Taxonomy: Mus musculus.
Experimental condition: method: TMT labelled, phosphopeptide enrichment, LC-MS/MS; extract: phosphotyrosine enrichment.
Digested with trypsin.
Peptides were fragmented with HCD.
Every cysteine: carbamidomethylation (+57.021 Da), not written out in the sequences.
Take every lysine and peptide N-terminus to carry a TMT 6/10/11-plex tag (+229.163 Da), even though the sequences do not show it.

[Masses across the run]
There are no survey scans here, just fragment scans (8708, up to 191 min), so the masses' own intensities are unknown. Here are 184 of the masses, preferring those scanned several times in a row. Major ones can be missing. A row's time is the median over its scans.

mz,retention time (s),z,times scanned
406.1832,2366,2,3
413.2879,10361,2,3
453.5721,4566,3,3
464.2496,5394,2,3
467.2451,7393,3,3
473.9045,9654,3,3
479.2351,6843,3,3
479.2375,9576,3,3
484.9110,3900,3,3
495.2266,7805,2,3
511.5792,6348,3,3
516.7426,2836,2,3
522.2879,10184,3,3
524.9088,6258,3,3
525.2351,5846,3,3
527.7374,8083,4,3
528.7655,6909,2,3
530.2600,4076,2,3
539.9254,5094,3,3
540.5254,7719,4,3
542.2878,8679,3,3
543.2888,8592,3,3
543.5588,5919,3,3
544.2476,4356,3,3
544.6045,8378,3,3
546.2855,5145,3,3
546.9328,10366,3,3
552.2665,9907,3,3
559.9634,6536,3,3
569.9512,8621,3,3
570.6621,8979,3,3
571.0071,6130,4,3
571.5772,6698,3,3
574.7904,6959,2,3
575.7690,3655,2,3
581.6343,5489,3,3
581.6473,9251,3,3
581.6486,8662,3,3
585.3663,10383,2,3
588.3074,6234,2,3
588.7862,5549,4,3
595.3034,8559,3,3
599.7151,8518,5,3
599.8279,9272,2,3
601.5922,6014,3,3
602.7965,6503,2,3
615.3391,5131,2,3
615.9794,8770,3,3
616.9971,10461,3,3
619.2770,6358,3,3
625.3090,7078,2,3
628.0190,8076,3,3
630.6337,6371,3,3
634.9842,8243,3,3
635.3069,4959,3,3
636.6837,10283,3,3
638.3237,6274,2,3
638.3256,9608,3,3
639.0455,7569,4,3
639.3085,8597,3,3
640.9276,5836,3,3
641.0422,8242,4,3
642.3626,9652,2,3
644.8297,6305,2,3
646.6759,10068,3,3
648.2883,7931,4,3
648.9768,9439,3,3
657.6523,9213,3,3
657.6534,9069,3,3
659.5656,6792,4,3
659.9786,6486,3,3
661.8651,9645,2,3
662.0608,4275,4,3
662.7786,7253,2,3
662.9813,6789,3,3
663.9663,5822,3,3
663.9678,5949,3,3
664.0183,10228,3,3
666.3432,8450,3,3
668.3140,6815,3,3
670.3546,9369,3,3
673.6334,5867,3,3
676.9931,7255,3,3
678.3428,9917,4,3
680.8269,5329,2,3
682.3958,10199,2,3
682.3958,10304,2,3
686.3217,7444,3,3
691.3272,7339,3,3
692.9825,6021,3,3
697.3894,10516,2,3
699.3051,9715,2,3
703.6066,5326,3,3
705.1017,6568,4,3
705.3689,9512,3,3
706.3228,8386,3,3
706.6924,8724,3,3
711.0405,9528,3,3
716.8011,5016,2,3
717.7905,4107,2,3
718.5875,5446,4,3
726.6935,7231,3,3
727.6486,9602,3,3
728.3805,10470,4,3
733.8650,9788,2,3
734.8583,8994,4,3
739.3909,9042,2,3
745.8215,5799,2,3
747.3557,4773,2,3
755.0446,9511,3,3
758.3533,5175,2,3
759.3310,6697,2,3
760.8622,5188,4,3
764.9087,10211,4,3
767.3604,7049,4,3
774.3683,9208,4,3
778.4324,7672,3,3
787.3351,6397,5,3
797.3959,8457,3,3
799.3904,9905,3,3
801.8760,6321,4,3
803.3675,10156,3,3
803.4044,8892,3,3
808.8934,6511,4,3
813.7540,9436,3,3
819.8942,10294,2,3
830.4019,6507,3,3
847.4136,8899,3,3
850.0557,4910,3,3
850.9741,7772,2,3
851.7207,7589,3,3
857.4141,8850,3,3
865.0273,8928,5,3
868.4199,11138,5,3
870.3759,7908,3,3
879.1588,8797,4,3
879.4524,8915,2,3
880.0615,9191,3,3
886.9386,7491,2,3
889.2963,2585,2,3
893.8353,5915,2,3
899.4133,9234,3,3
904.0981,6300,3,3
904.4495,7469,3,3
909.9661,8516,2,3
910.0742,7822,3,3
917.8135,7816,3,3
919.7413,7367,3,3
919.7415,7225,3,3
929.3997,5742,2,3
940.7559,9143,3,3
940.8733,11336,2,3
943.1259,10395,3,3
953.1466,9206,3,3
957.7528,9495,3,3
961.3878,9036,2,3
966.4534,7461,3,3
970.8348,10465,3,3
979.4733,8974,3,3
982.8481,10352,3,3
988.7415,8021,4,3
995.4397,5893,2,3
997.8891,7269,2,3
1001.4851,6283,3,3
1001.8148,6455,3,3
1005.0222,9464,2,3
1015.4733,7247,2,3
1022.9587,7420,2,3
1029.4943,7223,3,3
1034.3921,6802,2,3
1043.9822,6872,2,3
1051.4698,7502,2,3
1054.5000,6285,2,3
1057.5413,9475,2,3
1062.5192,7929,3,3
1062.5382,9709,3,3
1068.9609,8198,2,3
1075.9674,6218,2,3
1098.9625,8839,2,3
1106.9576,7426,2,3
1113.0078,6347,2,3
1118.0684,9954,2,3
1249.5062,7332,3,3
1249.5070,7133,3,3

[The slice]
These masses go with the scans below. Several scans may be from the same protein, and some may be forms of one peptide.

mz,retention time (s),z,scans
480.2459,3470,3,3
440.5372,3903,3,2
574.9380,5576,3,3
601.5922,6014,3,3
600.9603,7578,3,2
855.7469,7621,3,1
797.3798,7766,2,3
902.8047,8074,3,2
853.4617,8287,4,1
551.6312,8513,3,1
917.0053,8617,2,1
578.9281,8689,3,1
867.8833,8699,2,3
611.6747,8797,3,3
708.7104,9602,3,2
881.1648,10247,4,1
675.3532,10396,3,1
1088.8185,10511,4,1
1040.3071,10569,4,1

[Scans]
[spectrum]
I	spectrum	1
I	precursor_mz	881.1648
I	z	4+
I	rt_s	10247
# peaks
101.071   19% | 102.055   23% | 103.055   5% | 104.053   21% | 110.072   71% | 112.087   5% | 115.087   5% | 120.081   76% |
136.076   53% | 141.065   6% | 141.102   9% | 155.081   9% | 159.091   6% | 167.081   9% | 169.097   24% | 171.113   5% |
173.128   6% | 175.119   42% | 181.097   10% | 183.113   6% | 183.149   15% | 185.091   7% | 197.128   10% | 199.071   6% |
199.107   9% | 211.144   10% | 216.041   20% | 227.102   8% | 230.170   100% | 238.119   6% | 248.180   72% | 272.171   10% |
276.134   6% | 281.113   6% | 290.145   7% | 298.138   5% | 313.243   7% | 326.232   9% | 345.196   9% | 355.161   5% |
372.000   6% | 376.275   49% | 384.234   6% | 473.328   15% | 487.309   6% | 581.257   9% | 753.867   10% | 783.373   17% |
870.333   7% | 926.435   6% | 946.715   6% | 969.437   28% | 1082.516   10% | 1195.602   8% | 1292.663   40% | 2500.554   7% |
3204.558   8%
Peak labels:
101.071 immonium Q
102.055 immonium E
104.053 immonium M
110.072 immonium H
112.087 immonium R-NH3
120.081 immonium F
136.076 immonium Y
171.113 int. IG
175.119 y1
183.149 int. PL-CO
211.144 int. PL
216.041 immonium Y(ph)
230.170 tag ion
290.145 y2
345.196 b1
753.867 b8^2+
783.373 y6
926.435 b11^2+
969.437 y8
1082.516 y9
1195.602 y10
1292.663 y11
Best match: DGKDY(+79.97)IFEVMDCSMPLIGEHQVEDR
Reliability: 90%
Protein: Synapsin-2 (Syn2, Q64332)

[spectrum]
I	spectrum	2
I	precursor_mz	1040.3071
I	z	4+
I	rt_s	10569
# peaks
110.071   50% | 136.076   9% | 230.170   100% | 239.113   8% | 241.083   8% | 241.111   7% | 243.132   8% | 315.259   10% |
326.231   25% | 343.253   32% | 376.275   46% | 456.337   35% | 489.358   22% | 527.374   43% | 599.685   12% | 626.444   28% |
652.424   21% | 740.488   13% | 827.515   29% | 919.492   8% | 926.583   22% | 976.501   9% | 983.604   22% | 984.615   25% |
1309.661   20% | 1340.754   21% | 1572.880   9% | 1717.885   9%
Peak labels:
110.071 immonium H
136.076 immonium Y
230.170 tag ion
243.132 int. LE
315.259 a1
343.253 b1
376.275 y1
456.337 b2
489.358 y2
527.374 b3
626.444 b4
652.424 y3
740.488 b5
827.515 b6
926.583 b7
976.501 b16^2+
983.604 b8
984.615 b8 iso1
1309.661 y8
1340.754 b11
Best match: ILAVNSVGLEDVMHEDAVAALKNTY(+79.97)DVVYLK selected as M+1
Reliability: 65%
Could also be: ILAVNSVGLEDVMHEDAVAALKN(+0.98)T(+79.97)YDVVYLK 15%
Protein: Disks large homolog 4 (Dlg4, Q62108)

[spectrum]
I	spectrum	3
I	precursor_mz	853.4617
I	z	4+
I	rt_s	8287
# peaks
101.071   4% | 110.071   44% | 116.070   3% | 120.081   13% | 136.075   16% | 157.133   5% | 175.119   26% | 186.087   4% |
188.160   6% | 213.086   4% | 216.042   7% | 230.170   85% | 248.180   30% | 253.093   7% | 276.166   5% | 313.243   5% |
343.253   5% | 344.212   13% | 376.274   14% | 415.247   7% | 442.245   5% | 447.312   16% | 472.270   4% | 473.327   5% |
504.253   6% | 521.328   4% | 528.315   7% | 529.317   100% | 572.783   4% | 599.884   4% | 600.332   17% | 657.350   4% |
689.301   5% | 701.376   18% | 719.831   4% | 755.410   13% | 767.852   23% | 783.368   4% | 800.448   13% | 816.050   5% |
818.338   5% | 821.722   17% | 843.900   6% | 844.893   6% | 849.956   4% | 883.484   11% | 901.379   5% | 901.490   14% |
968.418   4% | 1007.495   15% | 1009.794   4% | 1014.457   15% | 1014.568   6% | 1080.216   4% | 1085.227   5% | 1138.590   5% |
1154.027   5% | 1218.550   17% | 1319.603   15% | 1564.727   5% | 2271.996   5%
Peak labels:
101.071 immonium Q
120.081 immonium F
136.075 immonium Y
216.042 immonium Y(ph)
230.170 tag ion
344.212 b1
376.274 y1
415.247 b2
447.312 y2
472.270 b3
504.253 int. RFEA
600.332 b4
701.376 b5
800.448 b6
883.484 b7-H2O
901.490 b7
1014.568 b8
1564.727 y10
Best match: NAGQTVTIIAQYKPEEY(+79.97)SRFEAK
Reliability: 80%
Could also be: NAGQTVTIIAQYKPEEYS(+79.97)RFEAK 10%; NAGQTVTIIAQY(+79.97)KPEEYSRFEAK 5%
Protein: Disks large homolog 4 (Dlg4, Q62108)

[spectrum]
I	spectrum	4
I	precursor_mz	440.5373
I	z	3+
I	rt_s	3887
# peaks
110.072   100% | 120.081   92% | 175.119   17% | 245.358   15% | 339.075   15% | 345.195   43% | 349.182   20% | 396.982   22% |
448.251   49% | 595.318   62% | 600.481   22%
Peak labels:
110.072 immonium H
120.081 immonium F
175.119 y1
345.195 b1
349.182 y3
448.251 y4
595.318 y5
Best match: DY(+79.97)HFVSSR
Reliability: 99%
Protein: Disks large homolog 4 (Dlg4, Q62108)

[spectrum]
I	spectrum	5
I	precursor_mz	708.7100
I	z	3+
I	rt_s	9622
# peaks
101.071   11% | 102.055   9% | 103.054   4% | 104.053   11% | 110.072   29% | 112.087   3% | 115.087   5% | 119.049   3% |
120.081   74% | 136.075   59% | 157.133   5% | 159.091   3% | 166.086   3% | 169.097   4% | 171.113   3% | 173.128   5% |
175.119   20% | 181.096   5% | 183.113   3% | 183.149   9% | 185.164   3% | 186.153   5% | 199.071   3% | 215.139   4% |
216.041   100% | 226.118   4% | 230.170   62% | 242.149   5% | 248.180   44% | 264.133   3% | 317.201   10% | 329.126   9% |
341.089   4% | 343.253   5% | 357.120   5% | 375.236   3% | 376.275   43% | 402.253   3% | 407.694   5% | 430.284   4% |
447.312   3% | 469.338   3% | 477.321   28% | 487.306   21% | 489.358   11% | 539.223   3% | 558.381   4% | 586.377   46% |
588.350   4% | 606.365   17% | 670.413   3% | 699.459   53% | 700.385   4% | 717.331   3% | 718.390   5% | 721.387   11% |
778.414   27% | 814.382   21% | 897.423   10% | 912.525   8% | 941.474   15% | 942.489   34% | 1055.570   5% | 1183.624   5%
Peak labels:
101.071 immonium Q
102.055 immonium E
136.075 immonium Y
171.113 int. LG
216.041 immonium Y(ph)
230.170 tag ion
242.149 int. LQ
317.201 b1
329.126 int. LY(+79.97)-CO
357.120 int. LY(+79.97)
376.275 y1
430.284 b2
477.321 y2
487.306 b3
558.381 a4
586.377 b4
588.350 y3-H2O
606.365 y3
699.459 b5
721.387 y4
778.414 y5
941.474 y6
942.489 b6
1055.570 b7
1183.624 b8
Best match: SLGVLY(+79.97)LQYGDETK
Reliability: 99%
Protein: Sickle tail protein (Skt, A2AQ25)

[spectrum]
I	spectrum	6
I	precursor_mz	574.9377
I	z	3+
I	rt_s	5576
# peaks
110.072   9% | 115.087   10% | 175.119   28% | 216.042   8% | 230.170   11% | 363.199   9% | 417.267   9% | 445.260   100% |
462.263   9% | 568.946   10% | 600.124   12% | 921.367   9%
Peak labels:
175.119 y1
216.042 immonium Y(ph)
230.170 tag ion
363.199 y3
417.267 a2
445.260 b2
462.263 y4
921.367 y7
Best match: SQPPYTDY(+79.97)VSTR
Reliability: 60%
Could also be: SQPPY(+79.97)TDYVSTR 20%; SQPPYT(+79.97)DYVSTR 5%
Protein: Serine/threonine-protein kinase MAK (Mak, Q04859)

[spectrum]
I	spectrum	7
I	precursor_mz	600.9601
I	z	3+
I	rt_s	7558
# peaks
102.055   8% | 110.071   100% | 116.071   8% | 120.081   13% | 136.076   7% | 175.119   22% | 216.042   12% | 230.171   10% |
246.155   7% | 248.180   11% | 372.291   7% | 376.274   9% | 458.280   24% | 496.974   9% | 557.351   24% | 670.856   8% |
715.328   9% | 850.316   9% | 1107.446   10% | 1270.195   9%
Peak labels:
102.055 immonium E
110.071 immonium H
136.076 immonium Y
175.119 y1
216.042 immonium Y(ph)
230.171 tag ion
458.280 b2
557.351 b3
850.316 y6
1107.446 y9
Best match: DIVHSGLAY(+79.97)TMER
Reliability: 85%
Protein: Glutamate dehydrogenase 1, mitochondrial (Glud1, P26443)

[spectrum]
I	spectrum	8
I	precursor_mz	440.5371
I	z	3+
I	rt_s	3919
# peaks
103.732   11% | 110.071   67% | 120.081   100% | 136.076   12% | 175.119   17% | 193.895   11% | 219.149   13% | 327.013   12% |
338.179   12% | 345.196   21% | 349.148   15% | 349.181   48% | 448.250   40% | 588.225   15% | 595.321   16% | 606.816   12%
Same precursor as scan 4. Shared peaks include that scan's b1, y1, y3, y4 and y5.
Peak labels:
110.071 immonium H
120.081 immonium F
136.076 immonium Y
175.119 y1
345.196 b1
349.181 y3
448.250 y4
588.225 b2
595.321 y5
Best match: DY(+79.97)HFVSSR
Reliability: 99%
Protein: Disks large homolog 4 (Dlg4, Q62108)

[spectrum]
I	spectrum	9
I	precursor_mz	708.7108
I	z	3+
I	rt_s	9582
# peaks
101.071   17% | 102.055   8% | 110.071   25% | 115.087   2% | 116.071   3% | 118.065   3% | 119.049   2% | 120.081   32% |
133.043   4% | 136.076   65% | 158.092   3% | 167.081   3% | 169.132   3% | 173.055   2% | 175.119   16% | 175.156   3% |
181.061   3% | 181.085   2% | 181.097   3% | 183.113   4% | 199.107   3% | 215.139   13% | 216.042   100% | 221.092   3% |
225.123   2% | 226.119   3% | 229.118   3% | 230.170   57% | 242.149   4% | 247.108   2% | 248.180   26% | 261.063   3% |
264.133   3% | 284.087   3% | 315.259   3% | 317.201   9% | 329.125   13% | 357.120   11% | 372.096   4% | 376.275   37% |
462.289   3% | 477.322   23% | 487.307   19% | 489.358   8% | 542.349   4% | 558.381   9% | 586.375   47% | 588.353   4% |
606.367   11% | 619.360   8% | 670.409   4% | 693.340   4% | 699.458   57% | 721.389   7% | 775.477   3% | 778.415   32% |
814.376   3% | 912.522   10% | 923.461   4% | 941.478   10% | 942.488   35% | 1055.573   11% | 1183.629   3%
Same precursor as scan 5. Shared peaks include scan 5's b7, b8, y1, y2, y3, y4, y5 and y6.
Peak labels:
101.071 immonium Q
102.055 immonium E
136.076 immonium Y
173.055 int. GD
216.042 immonium Y(ph)
221.092 int. YG
230.170 tag ion
242.149 int. LQ
317.201 b1
329.125 int. LY(+79.97)-CO
357.120 int. LY(+79.97)
376.275 y1
477.322 y2
487.307 b3
558.381 a4
586.375 b4
588.353 y3-H2O
606.367 y3
699.458 b5
721.389 y4
778.415 y5
923.461 y6-H2O
941.478 y6
942.488 b6
1055.573 b7
1183.629 b8
Best match: SLGVLY(+79.97)LQYGDETK
Reliability: 99%
Protein: Sickle tail protein (Skt, A2AQ25)

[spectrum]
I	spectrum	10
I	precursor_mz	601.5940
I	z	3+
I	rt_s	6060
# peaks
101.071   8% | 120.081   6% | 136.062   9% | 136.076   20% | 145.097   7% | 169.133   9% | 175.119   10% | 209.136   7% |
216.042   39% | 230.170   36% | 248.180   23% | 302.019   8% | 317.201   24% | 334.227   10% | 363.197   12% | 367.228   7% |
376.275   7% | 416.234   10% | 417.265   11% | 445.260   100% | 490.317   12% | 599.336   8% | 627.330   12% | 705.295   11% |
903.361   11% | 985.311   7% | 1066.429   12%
Peak labels:
101.071 immonium Q
136.076 immonium Y
175.119 y1
216.042 immonium Y(ph)
230.170 tag ion
317.201 b1
363.197 y3
417.265 a2
445.260 b2
705.295 y5
903.361 y7-H2O
Best match: SQPPY(+79.97)TDY(+79.97)VSTR
Reliability: 45%
Could also be: SQPPYT(+79.97)DY(+79.97)VSTR 45%
Protein: Serine/threonine-protein kinase MAK (Mak, Q04859)

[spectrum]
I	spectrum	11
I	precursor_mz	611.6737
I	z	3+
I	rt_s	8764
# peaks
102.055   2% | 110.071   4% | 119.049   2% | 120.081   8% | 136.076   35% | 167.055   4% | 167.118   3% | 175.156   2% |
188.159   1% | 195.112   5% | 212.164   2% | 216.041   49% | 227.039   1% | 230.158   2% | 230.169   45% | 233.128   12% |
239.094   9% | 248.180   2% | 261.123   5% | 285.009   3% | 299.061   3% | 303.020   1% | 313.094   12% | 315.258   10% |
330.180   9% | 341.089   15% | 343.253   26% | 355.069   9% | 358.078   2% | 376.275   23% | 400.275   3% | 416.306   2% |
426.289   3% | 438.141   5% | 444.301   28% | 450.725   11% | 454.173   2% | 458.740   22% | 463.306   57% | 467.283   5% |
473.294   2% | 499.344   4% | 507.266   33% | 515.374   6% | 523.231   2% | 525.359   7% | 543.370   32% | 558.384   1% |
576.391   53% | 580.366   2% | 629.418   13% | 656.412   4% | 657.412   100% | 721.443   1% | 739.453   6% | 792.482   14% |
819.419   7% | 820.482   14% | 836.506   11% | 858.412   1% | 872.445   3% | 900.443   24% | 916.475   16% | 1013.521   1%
Peak labels:
136.076 immonium Y
167.118 int. PP-CO
195.112 int. PP
216.041 immonium Y(ph)
230.169 tag ion
233.128 int. YP-CO
261.123 int. YP
313.094 int. PY(+79.97)-CO
315.258 a1
341.089 int. PY(+79.97)
343.253 b1
376.275 y1
416.306 a2
426.289 b2-H2O
438.141 int. PPY(+79.97)
444.301 b2
454.173 int. PY(+79.97)I
458.740 y5^2+
463.306 y2
507.266 y6^2+
515.374 a3
525.359 b3-H2O
543.370 b3
558.384 y3-H2O
576.391 y3
629.418 a4
657.412 b4
792.482 a5
819.419 y4
820.482 b5
916.475 y5
1013.521 y6
Best match: ITVNYPPY(+79.97)ISK
Reliability: 55%
Could also be: ITVNY(+79.97)PPYISK 40%
Protein: Opioid binding protein/cell adhesion molecule-like (Opcml, G5E8G3)

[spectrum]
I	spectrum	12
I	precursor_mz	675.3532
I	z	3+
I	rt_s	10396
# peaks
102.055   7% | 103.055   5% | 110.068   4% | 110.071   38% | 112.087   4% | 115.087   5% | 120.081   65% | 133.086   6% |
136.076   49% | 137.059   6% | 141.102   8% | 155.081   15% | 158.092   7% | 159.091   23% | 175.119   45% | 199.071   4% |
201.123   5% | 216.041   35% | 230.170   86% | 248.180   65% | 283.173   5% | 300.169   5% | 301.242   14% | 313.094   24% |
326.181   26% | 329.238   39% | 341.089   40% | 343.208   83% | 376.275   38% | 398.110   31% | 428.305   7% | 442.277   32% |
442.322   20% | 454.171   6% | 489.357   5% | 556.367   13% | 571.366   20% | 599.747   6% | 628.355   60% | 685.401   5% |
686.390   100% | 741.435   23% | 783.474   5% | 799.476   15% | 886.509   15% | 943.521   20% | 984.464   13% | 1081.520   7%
Peak labels:
102.055 immonium E
112.087 immonium R-NH3
136.076 immonium Y
155.081 int. GP
158.092 y1-NH3
159.091 immonium W
175.119 y1
201.123 int. LS
216.041 immonium Y(ph)
230.170 tag ion
300.169 int. IW
301.242 a1
313.094 int. PY(+79.97)-CO
326.181 y3-NH3
329.238 b1
341.089 int. PY(+79.97)
343.208 y3
398.110 int. GPY(+79.97)
442.277 y4
442.322 b2
454.171 int. PY(+79.97)I
571.366 b3
628.355 y5
686.390 b4
741.435 y6
799.476 b5
886.509 b6
943.521 b7
984.464 y7
1081.520 y8
Best match: VIEDLSGPY(+79.97)IWVPAR
Reliability: 99%
Protein: Disks large homolog 4 (Dlg4, Q62108)

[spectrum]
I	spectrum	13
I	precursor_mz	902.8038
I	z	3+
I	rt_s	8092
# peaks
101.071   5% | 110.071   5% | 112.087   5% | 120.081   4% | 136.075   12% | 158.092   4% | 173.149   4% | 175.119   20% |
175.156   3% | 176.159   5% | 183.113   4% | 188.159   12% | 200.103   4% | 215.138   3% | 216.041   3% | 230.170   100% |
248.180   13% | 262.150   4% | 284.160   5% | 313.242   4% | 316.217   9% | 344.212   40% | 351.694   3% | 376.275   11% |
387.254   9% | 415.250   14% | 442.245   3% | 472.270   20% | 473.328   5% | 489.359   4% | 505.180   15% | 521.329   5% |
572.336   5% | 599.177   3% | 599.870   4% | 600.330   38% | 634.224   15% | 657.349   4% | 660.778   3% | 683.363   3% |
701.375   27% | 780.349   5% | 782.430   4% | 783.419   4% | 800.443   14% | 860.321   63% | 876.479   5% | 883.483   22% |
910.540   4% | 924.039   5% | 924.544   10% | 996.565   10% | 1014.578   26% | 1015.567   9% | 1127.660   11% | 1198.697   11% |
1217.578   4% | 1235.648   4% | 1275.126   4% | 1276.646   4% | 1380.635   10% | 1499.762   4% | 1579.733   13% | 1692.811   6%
Peak labels:
101.071 immonium Q
112.087 immonium R-NH3
136.075 immonium Y
158.092 y1-NH3
175.119 y1
200.103 int. AQ
215.138 int. TI
216.041 immonium Y(ph)
230.170 tag ion
262.150 y2
316.217 a1
344.212 b1
387.254 a2
415.250 b2
472.270 b3
505.180 y3
521.329 int. YK
572.336 a4
599.177 int. PEEY(+79.97)
600.330 b4
634.224 y4
683.363 b5-H2O
701.375 b5
782.430 b6-H2O
783.419 b6-NH3
800.443 b6
860.321 y6
883.483 b7-H2O
924.039 b13^2+
924.544 b13^2+ iso1
996.565 b8-H2O
1014.578 b8
1127.660 b9
1198.697 b10
1217.578 y7
1380.635 y8
1579.733 y10
1692.811 y11
Best match: NAGQTVTIIAQYKPEEY(+79.97)SR
Reliability: 99%
Protein: Disks large homolog 4 (Dlg4, Q62108)

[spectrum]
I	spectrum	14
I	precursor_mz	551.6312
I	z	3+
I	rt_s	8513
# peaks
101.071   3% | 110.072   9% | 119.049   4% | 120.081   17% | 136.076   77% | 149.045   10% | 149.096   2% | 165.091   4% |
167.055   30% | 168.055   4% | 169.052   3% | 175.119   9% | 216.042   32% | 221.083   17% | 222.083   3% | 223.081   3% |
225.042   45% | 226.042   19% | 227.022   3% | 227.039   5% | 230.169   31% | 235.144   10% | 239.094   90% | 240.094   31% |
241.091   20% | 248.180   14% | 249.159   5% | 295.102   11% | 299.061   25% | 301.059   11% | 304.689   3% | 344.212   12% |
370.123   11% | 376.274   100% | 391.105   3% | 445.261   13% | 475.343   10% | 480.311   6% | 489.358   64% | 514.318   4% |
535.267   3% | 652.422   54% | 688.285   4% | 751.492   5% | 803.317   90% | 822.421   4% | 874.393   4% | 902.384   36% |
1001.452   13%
Peak labels:
136.076 immonium Y
216.042 immonium Y(ph)
230.169 tag ion
344.212 b1
376.274 y1
445.261 b2
489.358 y2
652.422 y3
688.285 b3
751.492 y4
803.317 b4
874.393 a5
902.384 b5
1001.452 b6
Best match: NTY(+79.97)DVVYLK
Reliability: 99%
Protein: Disks large homolog 4 (Dlg4, Q62108)

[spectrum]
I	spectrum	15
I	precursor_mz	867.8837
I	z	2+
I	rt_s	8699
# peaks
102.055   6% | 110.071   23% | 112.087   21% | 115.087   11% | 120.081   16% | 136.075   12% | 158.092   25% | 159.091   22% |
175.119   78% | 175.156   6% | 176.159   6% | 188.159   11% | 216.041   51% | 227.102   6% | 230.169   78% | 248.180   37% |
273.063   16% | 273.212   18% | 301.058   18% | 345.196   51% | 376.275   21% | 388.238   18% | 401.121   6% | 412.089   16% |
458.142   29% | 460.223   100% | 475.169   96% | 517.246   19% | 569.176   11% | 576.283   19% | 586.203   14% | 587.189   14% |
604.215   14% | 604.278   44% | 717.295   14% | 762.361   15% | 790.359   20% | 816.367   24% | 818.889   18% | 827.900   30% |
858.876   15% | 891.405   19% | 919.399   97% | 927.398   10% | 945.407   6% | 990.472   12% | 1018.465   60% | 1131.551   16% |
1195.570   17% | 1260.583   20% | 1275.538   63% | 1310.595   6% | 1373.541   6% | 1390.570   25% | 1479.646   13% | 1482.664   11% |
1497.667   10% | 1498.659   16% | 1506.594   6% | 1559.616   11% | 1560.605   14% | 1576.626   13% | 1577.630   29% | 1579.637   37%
Peak labels:
102.055 immonium E
112.087 immonium R-NH3
136.075 immonium Y
158.092 y1-NH3
159.091 immonium W
175.119 y1
216.041 immonium Y(ph)
230.169 tag ion
273.063 int. GY(+79.97)-CO
301.058 int. GY(+79.97)
345.196 b1
401.121 y2-NH3
458.142 y3-NH3
460.223 b2
475.169 y3
517.246 b3
576.283 a4
586.203 y4-H2O
587.189 y4-NH3
604.215 y4
604.278 b4
717.295 y5
762.361 a5
790.359 b5
816.367 y6
818.889 precursor-H3PO4^2+
858.876 precursor-H2O^2+
891.405 a6
919.399 b6
927.398 y7-H2O
945.407 y7
990.472 a7
1018.465 b7
1131.551 b8
1260.583 b9
1275.538 y10
1373.541 y11-NH3
1390.570 y11
Best match: DDGSWEVIEGY(+79.97)R
Reliability: 99%
Protein: Glutamate dehydrogenase 1, mitochondrial (Glud1, P26443)

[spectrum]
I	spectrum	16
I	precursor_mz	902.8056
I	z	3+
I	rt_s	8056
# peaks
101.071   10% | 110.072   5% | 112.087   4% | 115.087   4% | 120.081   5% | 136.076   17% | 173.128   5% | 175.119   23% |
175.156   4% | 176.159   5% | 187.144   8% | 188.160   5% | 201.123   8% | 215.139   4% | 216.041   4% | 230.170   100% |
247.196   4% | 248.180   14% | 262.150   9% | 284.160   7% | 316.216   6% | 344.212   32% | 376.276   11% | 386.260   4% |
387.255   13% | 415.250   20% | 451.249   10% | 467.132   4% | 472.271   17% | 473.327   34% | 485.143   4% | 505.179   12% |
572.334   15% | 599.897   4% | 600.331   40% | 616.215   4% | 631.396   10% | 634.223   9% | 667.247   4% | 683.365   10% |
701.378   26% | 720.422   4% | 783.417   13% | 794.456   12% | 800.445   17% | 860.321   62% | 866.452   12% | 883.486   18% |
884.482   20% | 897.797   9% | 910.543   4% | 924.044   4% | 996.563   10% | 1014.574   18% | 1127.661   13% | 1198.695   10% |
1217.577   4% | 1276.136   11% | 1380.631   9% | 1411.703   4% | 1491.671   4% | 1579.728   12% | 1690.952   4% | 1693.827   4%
Same precursor as scan 13. Shared peaks include scan 13's y1, y2, y3, y4, y6, y7, y8 and y10.
Peak labels:
101.071 immonium Q
112.087 immonium R-NH3
136.076 immonium Y
173.128 int. TV-CO
175.119 y1
187.144 int. TI-CO
201.123 int. TV
215.139 int. TI
216.041 immonium Y(ph)
230.170 tag ion
262.150 y2
316.216 a1
344.212 b1
387.255 a2
415.250 b2
472.271 b3
505.179 y3
572.334 a4
600.331 b4
616.215 y4-H2O
634.223 y4
683.365 b5-H2O
701.378 b5
720.422 int. AQYK
783.417 b6-NH3
800.445 b6
860.321 y6
883.486 b7-H2O
884.482 b7-H2O iso1
924.044 b13^2+
996.563 b8-H2O
1014.574 b8
1127.661 b9
1198.695 b10
1217.577 y7
1380.631 y8
1491.671 y9-NH3
1579.728 y10
Best match: NAGQTVTIIAQYKPEEY(+79.97)SR
Reliability: 99%
Protein: Disks large homolog 4 (Dlg4, Q62108)

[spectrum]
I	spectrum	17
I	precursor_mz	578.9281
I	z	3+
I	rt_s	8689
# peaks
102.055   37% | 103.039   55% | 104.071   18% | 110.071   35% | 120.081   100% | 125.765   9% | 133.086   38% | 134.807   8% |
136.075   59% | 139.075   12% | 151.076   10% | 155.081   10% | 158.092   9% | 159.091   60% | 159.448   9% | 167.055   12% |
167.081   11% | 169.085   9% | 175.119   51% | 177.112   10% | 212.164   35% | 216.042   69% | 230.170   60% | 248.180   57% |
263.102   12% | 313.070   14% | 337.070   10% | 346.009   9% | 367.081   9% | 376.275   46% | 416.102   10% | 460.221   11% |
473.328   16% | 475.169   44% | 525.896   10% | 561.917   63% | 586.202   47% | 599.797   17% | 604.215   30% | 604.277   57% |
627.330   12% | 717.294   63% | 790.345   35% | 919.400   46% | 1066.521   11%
Same neutral mass as scan 15, at another charge and at about the same time. Recurring here: that scan's b2, b4, b5, b6, y1, y3, y4 and y5.
Peak labels:
102.055 immonium E
136.075 immonium Y
158.092 y1-NH3
159.091 immonium W
175.119 y1
216.042 immonium Y(ph)
230.170 tag ion
460.221 b2
475.169 y3
586.202 y4-H2O
604.215 y4
604.277 b4
717.294 y5
790.345 b5
919.400 b6
Best match: DDGSWEVIEGY(+79.97)R
Reliability: 99%
Protein: Glutamate dehydrogenase 1, mitochondrial (Glud1, P26443)

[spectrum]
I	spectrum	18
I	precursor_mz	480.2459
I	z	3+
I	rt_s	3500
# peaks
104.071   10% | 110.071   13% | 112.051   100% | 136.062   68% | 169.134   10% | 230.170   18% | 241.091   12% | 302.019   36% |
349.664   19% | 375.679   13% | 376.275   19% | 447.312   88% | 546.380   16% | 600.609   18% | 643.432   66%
Peak labels:
230.170 tag ion
349.664 b3-H3PO4^2+
376.275 y1
447.312 y2
546.380 y3
643.432 y4
Best match: RY(+79.97)S(+79.97)PVAK
Reliability: 99%
Protein: Disks large homolog 4 (Dlg4, Q62108)

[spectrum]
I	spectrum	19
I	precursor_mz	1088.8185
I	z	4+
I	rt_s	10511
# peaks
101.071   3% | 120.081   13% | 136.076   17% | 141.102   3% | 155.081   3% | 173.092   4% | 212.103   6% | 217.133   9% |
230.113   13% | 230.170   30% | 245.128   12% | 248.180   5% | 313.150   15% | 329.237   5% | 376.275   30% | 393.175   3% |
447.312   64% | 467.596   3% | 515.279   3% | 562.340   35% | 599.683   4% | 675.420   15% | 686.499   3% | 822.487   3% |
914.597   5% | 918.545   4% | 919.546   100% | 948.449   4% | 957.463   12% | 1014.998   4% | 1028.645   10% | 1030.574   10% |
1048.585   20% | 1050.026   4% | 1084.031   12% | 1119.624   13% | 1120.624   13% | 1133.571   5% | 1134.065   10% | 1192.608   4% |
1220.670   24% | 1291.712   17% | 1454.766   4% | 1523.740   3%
Peak labels:
101.071 immonium Q
120.081 immonium F
136.076 immonium Y
155.081 int. AT-H2O
173.092 int. AT
212.103 int. TQ-H2O
217.133 int. PF-CO
230.113 int. TQ
230.170 tag ion
245.128 int. PF
329.237 b1
376.275 y1
393.175 int. QTY
447.312 y2
562.340 y3
675.420 y4
686.499 b2
822.487 y5
914.597 b4
919.546 y6
948.449 b11-H2O^2+
957.463 b11^2+
1028.645 b5
1030.574 y7-H2O
1048.585 y7
1084.031 b14-H2O^2+
1119.624 y8
1120.624 y8 iso1
1133.571 b15-H2O^2+
1134.065 b15-NH3^2+
1220.670 y9
1291.712 y10
1454.766 y11
1523.740 b8
Best match: VKVENHY(+79.97)DFQDIASVVALTQTYATAEPFIDAK selected as M+1
Reliability: 80%
Could also be: VKVENHY(+79.97)DFQDIASVVALTQ(+0.98)TYATAEPFIDAK 5%
Protein: Synapsin-2 (Syn2, Q64332)

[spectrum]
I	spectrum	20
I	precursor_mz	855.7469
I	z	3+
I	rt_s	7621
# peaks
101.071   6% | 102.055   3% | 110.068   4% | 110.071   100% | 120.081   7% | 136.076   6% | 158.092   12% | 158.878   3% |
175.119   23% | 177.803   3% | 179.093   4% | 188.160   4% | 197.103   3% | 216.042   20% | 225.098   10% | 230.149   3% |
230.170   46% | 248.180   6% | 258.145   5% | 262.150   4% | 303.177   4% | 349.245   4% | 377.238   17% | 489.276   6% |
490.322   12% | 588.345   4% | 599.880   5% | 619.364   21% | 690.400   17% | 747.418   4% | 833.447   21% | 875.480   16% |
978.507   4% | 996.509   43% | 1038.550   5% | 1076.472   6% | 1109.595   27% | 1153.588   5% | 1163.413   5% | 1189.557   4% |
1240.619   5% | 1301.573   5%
Peak labels:
101.071 immonium Q
102.055 immonium E
110.071 immonium H
120.081 immonium F
136.076 immonium Y
158.092 y1-NH3
175.119 y1
197.103 int. SH-CO
216.042 immonium Y(ph)
225.098 int. SH
230.170 tag ion
349.245 a1
377.238 b1
489.276 y4
490.322 b2
588.345 y5
619.364 b3
690.400 b4
747.418 b5
833.447 y8
875.480 b6
978.507 y9-H2O
996.509 y9
1109.595 y10
1301.573 b9-H2O
Best match: FIEAGQY(+79.97)NSHLYGTSVQSVR
Reliability: 55%
Could also be: FIEAGQYNS(+79.97)HLYGTSVQSVR 35%; FIEAGQYNSHLY(+79.97)GTSVQSVR 10%
Protein: Disks large homolog 4 (Dlg4, Q62108)

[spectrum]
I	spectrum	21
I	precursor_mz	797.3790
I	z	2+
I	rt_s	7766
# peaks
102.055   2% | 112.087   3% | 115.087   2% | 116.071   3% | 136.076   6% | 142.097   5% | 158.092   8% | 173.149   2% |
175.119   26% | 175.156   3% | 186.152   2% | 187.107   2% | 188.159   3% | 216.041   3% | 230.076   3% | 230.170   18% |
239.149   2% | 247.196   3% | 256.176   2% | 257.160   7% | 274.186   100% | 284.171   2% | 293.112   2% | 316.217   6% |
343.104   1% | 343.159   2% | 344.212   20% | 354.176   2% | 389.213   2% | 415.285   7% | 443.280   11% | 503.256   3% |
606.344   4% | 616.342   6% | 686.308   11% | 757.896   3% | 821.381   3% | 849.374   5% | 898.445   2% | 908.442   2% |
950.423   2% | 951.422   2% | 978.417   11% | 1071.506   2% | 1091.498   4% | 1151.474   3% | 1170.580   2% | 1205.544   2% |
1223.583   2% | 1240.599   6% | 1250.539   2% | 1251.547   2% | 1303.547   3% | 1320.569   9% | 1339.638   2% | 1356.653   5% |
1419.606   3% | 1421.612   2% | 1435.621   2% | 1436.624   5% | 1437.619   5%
Peak labels:
102.055 immonium E
112.087 immonium R-NH3
136.076 immonium Y
158.092 y1-NH3
175.119 y1
216.041 immonium Y(ph)
230.076 int. ND
230.170 tag ion
256.176 y2-H2O
257.160 y2-NH3
274.186 y2
293.112 int. YE
316.217 a1
343.104 int. VY(+79.97)
343.159 int. LND
344.212 b1
389.213 y3
415.285 a2
443.280 b2
503.256 y4
616.342 y5
686.308 b3
821.381 a4
849.374 b4
908.442 y7
950.423 a5
951.422 a5 iso1
978.417 b5
1091.498 b6
1151.474 y8
1205.544 b7
1250.539 y9
1251.547 y9 iso1
1303.547 b8-NH3
1320.569 b8
Best match: NVY(+79.97)YELNDVR
Reliability: 95%
Protein: Sickle tail protein (Skt, A2AQ25)

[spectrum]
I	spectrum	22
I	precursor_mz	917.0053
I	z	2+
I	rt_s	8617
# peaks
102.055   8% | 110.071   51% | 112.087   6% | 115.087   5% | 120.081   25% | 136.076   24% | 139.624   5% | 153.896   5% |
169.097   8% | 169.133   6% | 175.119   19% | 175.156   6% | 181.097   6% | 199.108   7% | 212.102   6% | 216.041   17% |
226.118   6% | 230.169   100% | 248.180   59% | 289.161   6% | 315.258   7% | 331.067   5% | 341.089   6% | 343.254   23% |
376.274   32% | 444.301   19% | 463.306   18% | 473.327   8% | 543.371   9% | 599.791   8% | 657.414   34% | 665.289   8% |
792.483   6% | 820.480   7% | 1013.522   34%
Peak labels:
136.076 immonium Y
216.041 immonium Y(ph)
230.169 tag ion
315.258 a1
343.254 b1
376.274 y1
444.301 b2
463.306 y2
543.371 b3
657.414 b4
792.483 a5
820.480 b5
1013.522 y6
Best match: ITVNYPPY(+79.97)ISK
Reliability: 98%
Protein: Opioid binding protein/cell adhesion molecule-like (Opcml, G5E8G3)

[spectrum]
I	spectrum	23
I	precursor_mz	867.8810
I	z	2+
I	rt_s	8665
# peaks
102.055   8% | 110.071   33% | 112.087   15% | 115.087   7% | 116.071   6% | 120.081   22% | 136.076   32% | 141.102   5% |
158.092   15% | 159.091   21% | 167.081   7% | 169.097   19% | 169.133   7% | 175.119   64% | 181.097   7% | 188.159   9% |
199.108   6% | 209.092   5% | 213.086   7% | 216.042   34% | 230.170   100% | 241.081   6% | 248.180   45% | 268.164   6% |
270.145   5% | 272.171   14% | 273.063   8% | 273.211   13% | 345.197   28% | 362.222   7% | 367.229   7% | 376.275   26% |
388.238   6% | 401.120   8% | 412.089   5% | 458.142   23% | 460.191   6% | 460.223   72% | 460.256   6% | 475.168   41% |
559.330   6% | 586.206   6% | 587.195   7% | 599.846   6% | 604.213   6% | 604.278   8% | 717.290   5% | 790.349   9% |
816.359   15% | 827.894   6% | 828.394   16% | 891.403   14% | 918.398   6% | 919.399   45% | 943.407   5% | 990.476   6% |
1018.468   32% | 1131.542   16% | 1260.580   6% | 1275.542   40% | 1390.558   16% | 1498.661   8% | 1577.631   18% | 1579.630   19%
Same precursor as scan 15. The peaks in common include that scan's b9, y1, y3, y4, y5, y6, y10 and y11.
Peak labels:
102.055 immonium E
112.087 immonium R-NH3
136.076 immonium Y
158.092 y1-NH3
159.091 immonium W
175.119 y1
216.042 immonium Y(ph)
230.170 tag ion
345.197 b1
401.120 y2-NH3
458.142 y3-NH3
460.223 b2
475.168 y3
586.206 y4-H2O
587.195 y4-NH3
604.213 y4
604.278 b4
717.290 y5
790.349 b5
816.359 y6
891.403 a6
919.399 b6
990.476 a7
1018.468 b7
1131.542 b8
1260.580 b9
1275.542 y10
1390.558 y11
Best match: DDGSWEVIEGY(+79.97)R
Reliability: 99%
Protein: Glutamate dehydrogenase 1, mitochondrial (Glud1, P26443)

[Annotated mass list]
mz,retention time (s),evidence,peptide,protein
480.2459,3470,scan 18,RY(+79.97)S(+79.97)PVAK,Dlg4
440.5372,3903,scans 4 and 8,DY(+79.97)HFVSSR,Dlg4
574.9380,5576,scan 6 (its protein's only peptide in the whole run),SQPPYTDY(+79.97)VSTR (site uncertain),Mak (rests on one peptide)
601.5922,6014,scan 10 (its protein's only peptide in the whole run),SQPPY(+79.97)TDY(+79.97)VSTR (site uncertain),Mak (rests on one peptide)
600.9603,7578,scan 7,DIVHSGLAY(+79.97)TMER,Glud1
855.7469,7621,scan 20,FIEAGQY(+79.97)NSHLYGTSVQSVR (site uncertain),Dlg4
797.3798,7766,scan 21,NVY(+79.97)YELNDVR,Skt
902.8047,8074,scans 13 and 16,NAGQTVTIIAQYKPEEY(+79.97)SR,Dlg4
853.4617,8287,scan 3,NAGQTVTIIAQYKPEEY(+79.97)SRFEAK (site uncertain),Dlg4
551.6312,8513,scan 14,NTY(+79.97)DVVYLK,Dlg4
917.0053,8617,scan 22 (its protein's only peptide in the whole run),ITVNYPPY(+79.97)ISK,Opcml (rests on one peptide)
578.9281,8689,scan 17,DDGSWEVIEGY(+79.97)R,Glud1
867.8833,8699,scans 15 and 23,DDGSWEVIEGY(+79.97)R,Glud1
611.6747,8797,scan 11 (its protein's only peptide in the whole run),ITVNYPPY(+79.97)ISK (site uncertain),Opcml (rests on one peptide)
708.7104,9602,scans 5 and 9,SLGVLY(+79.97)LQYGDETK,Skt
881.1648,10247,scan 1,DGKDY(+79.97)IFEVMDCSMPLIGEHQVEDR,Syn2
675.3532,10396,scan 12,VIEDLSGPY(+79.97)IWVPAR,Dlg4
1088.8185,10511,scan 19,VKVENHY(+79.97)DFQDIASVVALTQTYATAEPFIDAK selected as M+1 (uncertain),Syn2
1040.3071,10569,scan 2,ILAVNSVGLEDVMHEDAVAALKNTY(+79.97)DVVYLK selected as M+1 (modification uncertain),Dlg4

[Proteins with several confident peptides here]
- Scans 1 and 19: 2 peptides of Synapsin-2 (Syn2, Q64332). These scans cover residues 281-312 and 380-404 of its 586 residues.
- Scans 2, 3, 4, 8, 12, 13, 14, 16, 18 and 20: 8 peptides of Disks large homolog 4 (Dlg4, Q62108). These scans cover residues 212-242, 293-299, 381-403, 579-586, 598-617 and 707-721 of its 724 residues.
- Scans 5, 9 and 21: 2 peptides of Sickle tail protein (Skt, A2AQ25). These scans cover residues 183-196 and 242-251 of its 1946 residues.
- Scans 7, 15, 17 and 23: 2 peptides of Glutamate dehydrogenase 1, mitochondrial (Glud1, P26443). These scans cover residues 125-136 and 504-516 of its 558 residues.